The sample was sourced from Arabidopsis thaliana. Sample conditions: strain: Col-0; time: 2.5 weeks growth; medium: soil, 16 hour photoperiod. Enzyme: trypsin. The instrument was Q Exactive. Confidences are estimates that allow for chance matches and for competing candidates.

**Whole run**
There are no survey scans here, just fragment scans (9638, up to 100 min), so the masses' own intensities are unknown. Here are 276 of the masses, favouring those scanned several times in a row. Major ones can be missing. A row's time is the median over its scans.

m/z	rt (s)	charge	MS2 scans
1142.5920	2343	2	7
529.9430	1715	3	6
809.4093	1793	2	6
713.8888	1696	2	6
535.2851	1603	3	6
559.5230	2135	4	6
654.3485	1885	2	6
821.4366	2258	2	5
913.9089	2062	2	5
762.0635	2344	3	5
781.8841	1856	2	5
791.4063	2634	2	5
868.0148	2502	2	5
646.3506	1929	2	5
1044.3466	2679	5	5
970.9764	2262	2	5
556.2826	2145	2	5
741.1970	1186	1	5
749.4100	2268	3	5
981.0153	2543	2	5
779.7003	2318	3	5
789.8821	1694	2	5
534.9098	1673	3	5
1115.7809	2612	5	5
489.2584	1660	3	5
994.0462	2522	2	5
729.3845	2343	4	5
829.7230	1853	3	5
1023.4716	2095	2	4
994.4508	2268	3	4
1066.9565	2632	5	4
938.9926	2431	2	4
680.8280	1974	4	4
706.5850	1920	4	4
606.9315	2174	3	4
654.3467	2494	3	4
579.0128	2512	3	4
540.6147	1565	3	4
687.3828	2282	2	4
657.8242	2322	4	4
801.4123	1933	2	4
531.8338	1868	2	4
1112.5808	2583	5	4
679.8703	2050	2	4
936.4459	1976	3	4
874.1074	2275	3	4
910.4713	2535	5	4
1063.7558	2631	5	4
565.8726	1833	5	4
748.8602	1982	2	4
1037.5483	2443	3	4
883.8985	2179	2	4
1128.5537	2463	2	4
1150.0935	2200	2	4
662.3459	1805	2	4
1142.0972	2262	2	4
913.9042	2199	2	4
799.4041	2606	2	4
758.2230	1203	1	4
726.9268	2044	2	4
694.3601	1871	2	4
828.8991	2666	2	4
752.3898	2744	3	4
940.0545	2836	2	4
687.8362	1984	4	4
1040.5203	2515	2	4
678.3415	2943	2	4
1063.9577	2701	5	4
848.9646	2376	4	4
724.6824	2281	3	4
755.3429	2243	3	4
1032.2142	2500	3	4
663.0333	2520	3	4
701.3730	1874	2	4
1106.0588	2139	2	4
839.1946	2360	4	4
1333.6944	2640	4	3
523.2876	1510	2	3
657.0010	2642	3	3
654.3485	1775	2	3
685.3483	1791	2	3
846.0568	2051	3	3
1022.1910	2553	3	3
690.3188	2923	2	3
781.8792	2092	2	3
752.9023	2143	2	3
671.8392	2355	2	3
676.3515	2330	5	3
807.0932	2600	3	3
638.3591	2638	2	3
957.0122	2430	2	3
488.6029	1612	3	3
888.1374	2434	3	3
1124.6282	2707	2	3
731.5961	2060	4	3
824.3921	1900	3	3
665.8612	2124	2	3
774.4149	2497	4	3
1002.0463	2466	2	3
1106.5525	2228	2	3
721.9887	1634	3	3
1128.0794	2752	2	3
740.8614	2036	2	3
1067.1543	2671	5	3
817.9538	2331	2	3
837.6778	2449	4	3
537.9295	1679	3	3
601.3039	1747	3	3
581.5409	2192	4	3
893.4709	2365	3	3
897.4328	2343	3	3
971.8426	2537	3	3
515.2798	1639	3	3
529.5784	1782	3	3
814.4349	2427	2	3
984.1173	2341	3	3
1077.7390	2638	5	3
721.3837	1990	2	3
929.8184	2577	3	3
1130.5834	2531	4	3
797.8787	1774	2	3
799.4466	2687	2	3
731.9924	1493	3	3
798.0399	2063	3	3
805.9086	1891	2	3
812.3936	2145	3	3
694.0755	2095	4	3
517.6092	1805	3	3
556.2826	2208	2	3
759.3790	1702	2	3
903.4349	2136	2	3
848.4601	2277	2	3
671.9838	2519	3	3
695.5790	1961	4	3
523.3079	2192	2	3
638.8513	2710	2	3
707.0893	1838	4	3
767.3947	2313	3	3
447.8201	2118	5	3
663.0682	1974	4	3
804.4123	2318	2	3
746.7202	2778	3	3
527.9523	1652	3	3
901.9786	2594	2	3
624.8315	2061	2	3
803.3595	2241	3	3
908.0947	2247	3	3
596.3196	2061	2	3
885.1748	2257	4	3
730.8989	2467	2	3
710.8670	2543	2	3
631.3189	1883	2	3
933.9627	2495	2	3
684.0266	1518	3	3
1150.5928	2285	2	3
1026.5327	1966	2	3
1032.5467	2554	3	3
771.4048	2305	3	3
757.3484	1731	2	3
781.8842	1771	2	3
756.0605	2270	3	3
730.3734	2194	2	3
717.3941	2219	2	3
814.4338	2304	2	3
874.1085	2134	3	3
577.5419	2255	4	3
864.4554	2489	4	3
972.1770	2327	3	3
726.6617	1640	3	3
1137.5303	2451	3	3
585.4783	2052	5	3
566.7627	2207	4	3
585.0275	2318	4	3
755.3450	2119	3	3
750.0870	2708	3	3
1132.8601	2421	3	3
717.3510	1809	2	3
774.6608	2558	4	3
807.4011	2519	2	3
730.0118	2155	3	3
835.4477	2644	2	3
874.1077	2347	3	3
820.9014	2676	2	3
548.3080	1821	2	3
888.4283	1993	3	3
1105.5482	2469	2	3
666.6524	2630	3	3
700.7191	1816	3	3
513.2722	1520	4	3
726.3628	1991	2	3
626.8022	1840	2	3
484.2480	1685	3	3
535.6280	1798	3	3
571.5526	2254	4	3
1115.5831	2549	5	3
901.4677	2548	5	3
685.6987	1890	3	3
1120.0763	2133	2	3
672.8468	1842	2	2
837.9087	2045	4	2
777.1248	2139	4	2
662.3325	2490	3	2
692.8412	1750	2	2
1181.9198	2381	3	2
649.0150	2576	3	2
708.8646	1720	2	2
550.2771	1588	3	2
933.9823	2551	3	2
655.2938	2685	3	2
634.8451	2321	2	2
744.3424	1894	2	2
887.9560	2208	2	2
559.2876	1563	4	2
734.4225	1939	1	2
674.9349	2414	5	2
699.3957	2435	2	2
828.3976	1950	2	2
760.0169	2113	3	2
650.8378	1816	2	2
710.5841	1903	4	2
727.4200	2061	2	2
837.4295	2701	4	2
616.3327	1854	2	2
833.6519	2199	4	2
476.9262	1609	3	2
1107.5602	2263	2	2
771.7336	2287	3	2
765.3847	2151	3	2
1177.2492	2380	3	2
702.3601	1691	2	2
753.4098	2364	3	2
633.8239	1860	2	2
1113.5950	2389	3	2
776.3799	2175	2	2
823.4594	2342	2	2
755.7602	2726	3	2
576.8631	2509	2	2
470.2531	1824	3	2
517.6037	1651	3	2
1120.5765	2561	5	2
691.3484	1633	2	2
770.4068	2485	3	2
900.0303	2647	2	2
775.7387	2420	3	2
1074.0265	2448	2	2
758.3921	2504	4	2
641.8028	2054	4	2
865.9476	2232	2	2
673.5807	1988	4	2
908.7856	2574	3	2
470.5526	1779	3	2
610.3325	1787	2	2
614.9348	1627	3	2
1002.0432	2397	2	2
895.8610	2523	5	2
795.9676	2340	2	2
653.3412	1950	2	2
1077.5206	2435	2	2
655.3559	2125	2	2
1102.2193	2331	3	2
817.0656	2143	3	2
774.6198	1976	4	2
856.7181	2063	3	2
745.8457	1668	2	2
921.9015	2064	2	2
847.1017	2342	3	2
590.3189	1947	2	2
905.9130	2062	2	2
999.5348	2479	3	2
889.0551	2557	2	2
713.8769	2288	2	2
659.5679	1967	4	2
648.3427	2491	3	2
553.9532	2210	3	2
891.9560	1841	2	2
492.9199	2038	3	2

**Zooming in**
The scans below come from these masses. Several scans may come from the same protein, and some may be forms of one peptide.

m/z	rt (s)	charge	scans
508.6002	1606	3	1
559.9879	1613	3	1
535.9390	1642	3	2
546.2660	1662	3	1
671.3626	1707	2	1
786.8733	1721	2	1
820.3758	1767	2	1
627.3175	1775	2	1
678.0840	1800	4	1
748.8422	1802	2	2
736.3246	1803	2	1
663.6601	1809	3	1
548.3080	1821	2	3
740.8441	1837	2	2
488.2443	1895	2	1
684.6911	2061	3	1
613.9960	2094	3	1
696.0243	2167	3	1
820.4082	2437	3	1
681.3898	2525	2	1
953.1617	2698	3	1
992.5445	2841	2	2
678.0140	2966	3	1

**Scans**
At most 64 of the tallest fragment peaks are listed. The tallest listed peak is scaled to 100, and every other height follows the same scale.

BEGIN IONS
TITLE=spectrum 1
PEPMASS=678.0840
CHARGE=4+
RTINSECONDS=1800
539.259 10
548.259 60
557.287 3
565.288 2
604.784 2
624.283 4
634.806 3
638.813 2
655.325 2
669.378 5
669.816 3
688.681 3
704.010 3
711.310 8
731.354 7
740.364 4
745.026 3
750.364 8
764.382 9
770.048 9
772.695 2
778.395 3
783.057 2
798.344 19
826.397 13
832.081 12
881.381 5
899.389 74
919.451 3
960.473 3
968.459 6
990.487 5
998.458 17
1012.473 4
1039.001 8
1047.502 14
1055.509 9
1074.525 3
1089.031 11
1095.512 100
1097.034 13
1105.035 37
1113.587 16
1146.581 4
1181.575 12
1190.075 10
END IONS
Explained peaks: -
Best match: unknown

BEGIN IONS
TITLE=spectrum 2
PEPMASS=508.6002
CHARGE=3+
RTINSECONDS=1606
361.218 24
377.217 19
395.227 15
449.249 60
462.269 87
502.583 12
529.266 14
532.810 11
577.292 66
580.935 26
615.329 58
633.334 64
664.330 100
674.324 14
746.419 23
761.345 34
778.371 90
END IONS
Explained peaks: 664.330 [y(6)], 778.371 [y(7)], 462.269 [y(4)], 577.292 [y(5)], 633.334 [b(6)], 449.249 [b(4)], 615.329 [b(6)-H2O], 761.345 [y(7)-NH3], 361.218 [y(3)], 746.419 [b(7)], 395.227 [int(PIPS)], 529.266 [y(10)-H2O 2+]
Best match: THPIPSLNSDTSVR (prob. 0.99)

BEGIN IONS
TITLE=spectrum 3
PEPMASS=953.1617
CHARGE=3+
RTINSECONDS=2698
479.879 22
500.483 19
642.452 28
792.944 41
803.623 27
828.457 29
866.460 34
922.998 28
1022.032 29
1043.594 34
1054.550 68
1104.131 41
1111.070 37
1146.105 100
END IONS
Explained peaks: 1146.105 [y(23) 2+], 792.944 [y(17) 2+], 866.460 [y(18) 2+], 1043.594 [y(10)], 828.457 [y(8)], 922.998 [y(19) 2+]
Best match: GFTNFALDFLM[Oxidation]GGVSAAVSKTAAAPIER (prob. 0.60)

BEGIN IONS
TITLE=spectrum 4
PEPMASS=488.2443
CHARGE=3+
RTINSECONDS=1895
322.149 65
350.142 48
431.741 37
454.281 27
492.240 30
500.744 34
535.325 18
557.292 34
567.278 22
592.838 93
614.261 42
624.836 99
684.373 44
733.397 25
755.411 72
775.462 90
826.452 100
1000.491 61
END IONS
Explained peaks: 826.452 [y(8)], 755.411 [y(7)], 1000.491 [y(9)], 684.373 [y(6)], 557.292 [y(10) 2+], 500.744 [y(9) 2+], 492.240 [y(9)-NH3 2+], 454.281 [y(4)]
Best match: YWLC[+71.0371]AATEHGIK (prob. 0.90)

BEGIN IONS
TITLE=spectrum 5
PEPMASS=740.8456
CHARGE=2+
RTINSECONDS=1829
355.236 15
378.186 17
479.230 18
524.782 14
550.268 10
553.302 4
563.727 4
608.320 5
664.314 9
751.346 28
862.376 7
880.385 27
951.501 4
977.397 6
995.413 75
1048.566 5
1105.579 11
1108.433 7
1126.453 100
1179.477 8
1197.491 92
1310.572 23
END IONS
Explained peaks: 1126.453 [y(10)], 1197.491 [y(11)], 995.413 [y(9)], 751.346 [y(7)], 880.385 [y(8)], 1310.572 [y(12)], 479.230 [y(4)], 378.186 [y(3)], 355.236 [b(4)], 550.268 [y(5)], 664.314 [y(6)], 1179.477 [y(11)-H2O], 1108.433 [y(10)-H2O], 862.376 [y(8)-H2O], 977.397 [y(9)-H2O], 563.727 [y(10) 2+]
Best match: GILAMDESNATC[+71.0371]GK (prob. 0.90)

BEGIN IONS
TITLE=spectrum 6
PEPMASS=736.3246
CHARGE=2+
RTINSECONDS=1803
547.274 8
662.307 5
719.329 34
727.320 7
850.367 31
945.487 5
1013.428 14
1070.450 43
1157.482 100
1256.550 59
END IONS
Explained peaks: 1157.482 [y(11)], 1256.550 [y(12)], 1070.450 [y(10)], 719.329 [y(7)], 850.367 [y(8)], 1013.428 [y(9)], 547.274 [y(5)], 727.320 [parent-H2O 2+], 662.307 [y(6)]
Best match: SQVSGYMGDDDLGK (prob. 0.99)

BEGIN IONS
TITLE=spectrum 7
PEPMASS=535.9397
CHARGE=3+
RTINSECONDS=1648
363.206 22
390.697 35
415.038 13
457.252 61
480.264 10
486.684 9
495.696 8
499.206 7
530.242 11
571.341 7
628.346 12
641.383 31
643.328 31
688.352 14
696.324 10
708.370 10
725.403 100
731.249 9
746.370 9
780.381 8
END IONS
Explained peaks: -
Best match: none found

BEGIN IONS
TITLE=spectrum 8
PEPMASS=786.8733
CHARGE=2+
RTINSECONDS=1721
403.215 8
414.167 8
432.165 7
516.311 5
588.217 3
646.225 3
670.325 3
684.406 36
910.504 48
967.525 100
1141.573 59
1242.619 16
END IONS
Explained peaks: 967.525 [y(9)], 1141.573 [y(10)], 910.504 [y(8)], 684.406 [y(6)], 1242.619 [y(11)], 414.167 [b(4)-H2O], 516.311 [y(4)], 670.325 [y(12)-NH3 2+]
Best match: TDNTC[+71.0371]GPEPALVER (prob. 0.90)

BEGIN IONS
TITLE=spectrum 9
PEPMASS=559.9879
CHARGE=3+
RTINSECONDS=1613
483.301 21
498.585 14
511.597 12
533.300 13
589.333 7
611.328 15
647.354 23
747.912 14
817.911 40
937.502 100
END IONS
Explained peaks: 937.502 [y(9)], 647.354 [y(12) 2+], 483.301 [y(5)], 533.300 [y(10) 2+], 589.333 [b(11)-H2O 2+]
Best match: ALTVVEKPVEEPAPAK (prob. 0.90)

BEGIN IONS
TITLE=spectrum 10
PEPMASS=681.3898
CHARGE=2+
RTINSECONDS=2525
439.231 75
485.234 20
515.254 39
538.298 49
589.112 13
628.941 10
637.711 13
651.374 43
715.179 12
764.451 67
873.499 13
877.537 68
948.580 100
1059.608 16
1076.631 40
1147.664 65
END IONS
Explained peaks: 948.580 [y(8)], 877.537 [y(7)], 764.451 [y(6)], 1147.664 [y(10)], 651.374 [y(5)], 1076.631 [y(9)], 485.234 [b(5)], 1059.608 [y(9)-NH3]
Best match: DVAQALLLVYEK (prob. 0.99)

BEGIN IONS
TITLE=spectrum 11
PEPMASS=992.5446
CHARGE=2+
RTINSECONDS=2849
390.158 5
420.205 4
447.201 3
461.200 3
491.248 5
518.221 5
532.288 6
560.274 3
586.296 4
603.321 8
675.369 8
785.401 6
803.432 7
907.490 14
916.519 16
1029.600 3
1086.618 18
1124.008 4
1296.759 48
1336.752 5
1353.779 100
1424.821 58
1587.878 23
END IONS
Explained peaks: 1353.779 [y(14)], 1424.821 [y(15)], 1296.759 [y(13)], 1587.878 [y(16)], 1086.618 [y(11)], 916.519 [y(9)], 907.490 [y(18) 2+], 675.369 [y(7)], 803.432 [y(8)], 491.248 [y(5)], 1336.752 [y(14)-NH3], 420.205 [y(4)], 560.274 [b(5)], 1029.600 [y(10)]
Best match: IGPEYAGPLGILQALADGTK (prob. 0.99)

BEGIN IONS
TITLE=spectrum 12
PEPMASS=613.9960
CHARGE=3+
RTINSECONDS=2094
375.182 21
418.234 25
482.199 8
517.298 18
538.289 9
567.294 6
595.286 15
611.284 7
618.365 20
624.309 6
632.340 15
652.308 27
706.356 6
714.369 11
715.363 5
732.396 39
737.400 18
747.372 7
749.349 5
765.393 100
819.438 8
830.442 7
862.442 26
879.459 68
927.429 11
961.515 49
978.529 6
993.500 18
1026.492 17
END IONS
Explained peaks: 765.393 [b(8)], 879.459 [y(8)], 961.515 [b(10)], 732.396 [y(7)], 652.308 [b(7)], 862.442 [b(9)], 418.234 [y(4)], 737.400 [a(8)], 517.298 [y(5)], 595.286 [b(6)], 714.369 [y(7)-H2O], 538.289 [y(10) 2+], 482.199 [b(5)], 747.372 [b(8)-H2O], 978.529 [y(9)], 567.294 [a(6)], 624.309 [a(7)], 715.363 [y(7)-NH3]
Best match: GGTEHLGLPVFNTVAEAK (prob. 0.99)

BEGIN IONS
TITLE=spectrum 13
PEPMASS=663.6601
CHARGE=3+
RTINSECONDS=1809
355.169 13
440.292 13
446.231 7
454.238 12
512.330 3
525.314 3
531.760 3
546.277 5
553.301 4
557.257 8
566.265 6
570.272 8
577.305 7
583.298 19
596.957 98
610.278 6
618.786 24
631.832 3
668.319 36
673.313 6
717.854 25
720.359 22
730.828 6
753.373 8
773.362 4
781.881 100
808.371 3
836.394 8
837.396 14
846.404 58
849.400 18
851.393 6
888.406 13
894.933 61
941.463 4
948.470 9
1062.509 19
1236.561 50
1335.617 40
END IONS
Explained peaks: 781.881 [y(14) 2+], 596.957 [y(16) 3+], 894.933 [y(16) 2+], 846.404 [y(15) 2+], 1236.561 [y(10)], 668.319 [y(11) 2+], 717.854 [y(12) 2+], 618.786 [y(10) 2+], 720.359 [y(6)], 1062.509 [y(9)], 583.298 [y(5)], 849.400 [y(7)], 837.396 [y(15)-H2O 2+], 948.470 [y(8)], 753.373 [y(13) 2+], 773.362 [y(14)-NH3 2+], 553.301 [int(PEGAVV)], 531.760 [y(9) 2+]
Best match: SIPEGAVVC[+71.0371]NVEHHVGDR (prob. 0.90)

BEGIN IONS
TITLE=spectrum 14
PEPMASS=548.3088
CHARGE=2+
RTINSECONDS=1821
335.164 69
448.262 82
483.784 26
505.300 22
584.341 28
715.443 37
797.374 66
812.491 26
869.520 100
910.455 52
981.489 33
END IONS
Explained peaks: 869.520 [y(9)], 715.443 [y(7)], 584.341 [y(6)-H2O], 812.491 [y(8)], 483.784 [y(10) 2+], 505.300 [y(5)]
Best match: EPGPLPGISTK (prob. 0.99)

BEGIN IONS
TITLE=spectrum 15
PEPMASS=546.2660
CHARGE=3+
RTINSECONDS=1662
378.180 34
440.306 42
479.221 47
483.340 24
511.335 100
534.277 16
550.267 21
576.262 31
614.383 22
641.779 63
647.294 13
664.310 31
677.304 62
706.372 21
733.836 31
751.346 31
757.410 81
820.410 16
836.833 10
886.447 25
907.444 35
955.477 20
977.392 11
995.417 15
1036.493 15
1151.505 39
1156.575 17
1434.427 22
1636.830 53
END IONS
Relative to scan 5, the neutral mass is about 156.10 Da heavier. Moved by the same mass: scan 5's y(3) to 534.277 (y(4) here), y(5) to 706.372 (y(6) here), y(6) to 820.410 (y(7) here), y(7) to 907.444 (y(8) here), y(8) to 1036.493 (y(9) here).
Explained peaks: 641.779 [y(11) 2+], 677.304 [y(12) 2+], 1151.505 [y(10)], 907.444 [y(8)], 576.262 [y(10) 2+], 733.836 [y(13) 2+], 706.372 [y(6)], 820.410 [y(7)], 534.277 [y(4)], 1036.493 [y(9)]
Best match: GILAMDESNATC[+71.0371]GKR (prob. 0.90)

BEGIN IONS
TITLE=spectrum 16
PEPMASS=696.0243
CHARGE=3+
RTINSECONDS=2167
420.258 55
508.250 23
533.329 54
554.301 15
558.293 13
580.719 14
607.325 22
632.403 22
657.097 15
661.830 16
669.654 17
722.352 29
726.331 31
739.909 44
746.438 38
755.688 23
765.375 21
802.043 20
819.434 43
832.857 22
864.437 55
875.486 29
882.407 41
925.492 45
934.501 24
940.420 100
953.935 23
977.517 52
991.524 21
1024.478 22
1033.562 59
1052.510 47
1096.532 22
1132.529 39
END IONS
Explained peaks: 940.420 [b(9)], 1033.562 [y(10)], 533.329 [y(5)], 925.492 [y(18)-H2O 2+], 746.438 [y(7)], 726.331 [b(7)], 875.486 [y(8)], 934.501 [y(18) 2+], 632.403 [y(6)], 991.524 [y(19)-NH3 2+]
Best match: SMGVDHVVDLGTENVISSVK (prob. 0.90)

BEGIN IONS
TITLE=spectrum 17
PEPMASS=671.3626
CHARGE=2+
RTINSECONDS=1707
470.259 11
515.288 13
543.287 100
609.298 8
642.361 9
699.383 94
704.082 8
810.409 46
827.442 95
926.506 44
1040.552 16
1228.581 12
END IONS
Explained peaks: 543.287 [y(5)], 827.442 [y(8)], 699.383 [y(7)], 810.409 [y(8)-NH3], 926.506 [y(9)], 1040.552 [y(10)], 515.288 [b(5)], 642.361 [y(6)]
Best match: LSTNVQGVPVDGR (prob. 0.99)

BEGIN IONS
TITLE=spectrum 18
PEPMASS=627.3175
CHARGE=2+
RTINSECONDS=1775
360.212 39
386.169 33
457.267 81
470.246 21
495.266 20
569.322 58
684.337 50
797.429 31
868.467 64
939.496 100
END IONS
Explained peaks: 939.496 [y(9)], 868.467 [y(8)], 569.322 [y(5)], 684.337 [y(6)], 386.169 [b(4)], 797.429 [y(7)], 470.246 [y(9) 2+]
Best match: DAQAALDHLSGR (prob. 0.90)

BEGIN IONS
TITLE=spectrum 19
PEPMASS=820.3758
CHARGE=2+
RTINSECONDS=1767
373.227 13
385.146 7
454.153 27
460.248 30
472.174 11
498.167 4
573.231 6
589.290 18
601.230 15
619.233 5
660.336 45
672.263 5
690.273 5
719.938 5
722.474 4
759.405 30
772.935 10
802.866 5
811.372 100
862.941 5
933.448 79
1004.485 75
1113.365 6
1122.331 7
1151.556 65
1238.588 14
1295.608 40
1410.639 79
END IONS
Explained peaks: 811.372 [parent-H2O 2+], 933.448 [y(8)], 1410.639 [y(13)], 1004.485 [y(9)], 1151.556 [y(10)], 660.336 [y(6)], 1295.608 [y(12)], 460.248 [y(4)], 759.405 [y(7)], 589.290 [y(5)], 1238.588 [y(11)], 472.174 [b(5)-NH3], 619.233 [b(6)-NH3], 690.273 [b(7)-NH3]
Best match: QTDGSFAC[+71.0371]VAESPTR (prob. 0.90)

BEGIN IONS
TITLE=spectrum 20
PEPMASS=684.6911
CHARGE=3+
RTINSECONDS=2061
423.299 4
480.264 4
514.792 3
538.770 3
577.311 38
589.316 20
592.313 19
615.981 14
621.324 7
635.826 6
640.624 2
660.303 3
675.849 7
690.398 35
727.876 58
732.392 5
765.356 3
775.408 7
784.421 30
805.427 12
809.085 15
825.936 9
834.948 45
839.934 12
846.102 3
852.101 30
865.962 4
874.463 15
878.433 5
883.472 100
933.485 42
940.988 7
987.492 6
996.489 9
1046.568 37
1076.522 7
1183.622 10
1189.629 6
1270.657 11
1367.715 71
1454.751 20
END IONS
Explained peaks: 883.472 [y(16) 2+], 1367.715 [y(12)], 727.876 [y(13) 2+], 834.948 [y(15) 2+], 933.485 [y(8)], 577.311 [y(5)], 1046.568 [y(9)], 690.398 [y(6)], 784.421 [y(14) 2+], 1454.751 [y(13)], 589.316 [y(16) 3+], 592.313 [y(10) 2+], 874.463 [y(16)-H2O 2+], 805.427 [y(7)], 1270.657 [y(11)], 1183.622 [y(10)], 825.936 [y(15)-H2O 2+], 675.849 [y(12)-NH3 2+], 775.408 [y(14)-H2O 2+], 635.826 [y(11) 2+], 480.264 [y(4)]
Best match: ATNPTLSPSHLQDLPGFTR (prob. 0.99)

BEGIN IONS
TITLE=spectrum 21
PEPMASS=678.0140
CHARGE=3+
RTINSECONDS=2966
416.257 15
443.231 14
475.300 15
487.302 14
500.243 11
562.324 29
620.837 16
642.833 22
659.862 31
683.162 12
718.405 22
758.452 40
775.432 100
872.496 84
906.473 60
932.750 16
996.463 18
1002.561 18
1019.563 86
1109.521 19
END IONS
Explained peaks: 775.432 [y(9)], 1019.563 [y(11)], 906.473 [y(10)], 562.324 [y(6)], 718.405 [y(8)], 1109.521 [b(10)-NH3], 996.463 [b(9)-NH3]
Best match: GFTNFALDFLMGGVSAAVSK (prob. 0.90)

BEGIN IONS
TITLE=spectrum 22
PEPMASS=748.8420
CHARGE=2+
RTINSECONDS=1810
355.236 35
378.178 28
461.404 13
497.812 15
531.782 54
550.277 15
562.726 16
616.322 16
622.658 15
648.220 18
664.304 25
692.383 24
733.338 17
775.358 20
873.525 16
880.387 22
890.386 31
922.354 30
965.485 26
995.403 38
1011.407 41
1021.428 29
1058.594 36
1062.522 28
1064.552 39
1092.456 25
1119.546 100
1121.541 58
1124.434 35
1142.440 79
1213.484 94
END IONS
Against scan 5, this peptide measures about 15.99 Da heavier. Recurring here: scan 5's b(4), y(3), y(6), y(8) and y(9). Shifted by that mass: scan 5's y(10) to 1142.440, y(11) to 1213.484.
Explained peaks: 1213.484 [y(11)], 1142.440 [y(10)], 995.403 [y(9)], 1124.434 [y(10)-H2O], 355.236 [b(4)], 378.178 [y(3)], 664.304 [y(6)], 880.387 [y(8)], 733.338 [y(7)-H2O], 562.726 [y(10)-H2O 2+]
Best match: GILAM[+15.9949]DESNATC[+71.0371]GK (prob. 0.90)

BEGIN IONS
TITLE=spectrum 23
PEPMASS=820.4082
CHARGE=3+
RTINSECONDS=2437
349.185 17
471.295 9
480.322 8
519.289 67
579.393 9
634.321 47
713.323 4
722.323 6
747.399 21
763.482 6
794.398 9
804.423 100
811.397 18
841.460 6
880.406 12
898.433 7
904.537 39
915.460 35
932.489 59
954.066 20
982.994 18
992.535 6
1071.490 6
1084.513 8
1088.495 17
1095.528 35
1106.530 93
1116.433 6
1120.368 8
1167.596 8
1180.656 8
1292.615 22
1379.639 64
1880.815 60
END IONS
Explained peaks: 804.423 [y(8)], 1106.530 [y(10)], 519.289 [y(5)], 1379.639 [y(12)], 1880.815 [y(17)], 932.489 [y(9)], 634.321 [y(6)], 1095.528 [y(20) 2+], 915.460 [y(9)-NH3], 1292.615 [y(11)], 747.399 [y(7)], 349.185 [y(3)], 1088.495 [y(10)-H2O], 579.393 [b(6)], 1167.596 [b(12)], 480.322 [b(5)]
Best match: GLVPLVGSNNESWC[+71.0371]QGLDGLSSR (prob. 0.90)

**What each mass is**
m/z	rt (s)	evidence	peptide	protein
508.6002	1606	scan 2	THPIPSLNSDTSVR	GroES-like zinc-binding alcohol dehydrogenase family protein (Q9LXZ4)
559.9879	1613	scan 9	ALTVVEKPVEEPAPAK	At3g61260
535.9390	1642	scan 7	unknown	-
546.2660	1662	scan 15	GILAMDESNATC[+71.0371]GKR	FBA2
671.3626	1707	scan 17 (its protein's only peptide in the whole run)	LSTNVQGVPVDGR	ISPE (rests on one peptide)
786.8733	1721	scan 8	TDNTC[+71.0371]GPEPALVER	VDE1
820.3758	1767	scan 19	QTDGSFAC[+71.0371]VAESPTR	LPA3
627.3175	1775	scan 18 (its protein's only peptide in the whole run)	DAQAALDHLSGR	WAV2 (rests on one peptide)
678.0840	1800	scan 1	unknown	-
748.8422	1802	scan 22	GILAM[+15.9949]DESNATC[+71.0371]GK	FBA2
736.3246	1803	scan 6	SQVSGYMGDDDLGK	At3g15020
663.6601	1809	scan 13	SIPEGAVVC[+71.0371]NVEHHVGDR	RPL8A
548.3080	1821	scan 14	EPGPLPGISTK	At1g67280
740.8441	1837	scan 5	GILAMDESNATC[+71.0371]GK	FBA2
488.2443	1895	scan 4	YWLC[+71.0371]AATEHGIK	RACK1A
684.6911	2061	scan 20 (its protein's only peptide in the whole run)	ATNPTLSPSHLQDLPGFTR	UGLYAH (rests on one peptide)
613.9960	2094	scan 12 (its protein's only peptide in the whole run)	GGTEHLGLPVFNTVAEAK	At5g23250 (rests on one peptide)
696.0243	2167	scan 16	SMGVDHVVDLGTENVISSVK	GroES-like zinc-binding alcohol dehydrogenase family protein (Q9LXZ4)
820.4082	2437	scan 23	GLVPLVGSNNESWC[+71.0371]QGLDGLSSR	FBA2
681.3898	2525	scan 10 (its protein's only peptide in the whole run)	DVAQALLLVYEK	CRL1 (rests on one peptide)
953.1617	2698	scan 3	GFTNFALDFLM[Oxidation]GGVSAAVSKTAAAPIER (uncertain)	AAC1, if the peptide is right
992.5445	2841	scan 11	IGPEYAGPLGILQALADGTK	ndhA
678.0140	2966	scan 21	GFTNFALDFLMGGVSAAVSK	AAC1

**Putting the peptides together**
- Scans 2 and 16: 2 peptides of GroES-like zinc-binding alcohol dehydrogenase family protein (T5P19_110, Q9LXZ4). These scans cover residues 29-42 and 193-212 of its 348 residues.
- Scans 5, 15, 22 and 23: 3 peptides of Fructose-bisphosphate aldolase 2, chloroplastic (FBA2, Q944G9). These scans cover residues 68-82 and 150-172 of its 398 residues.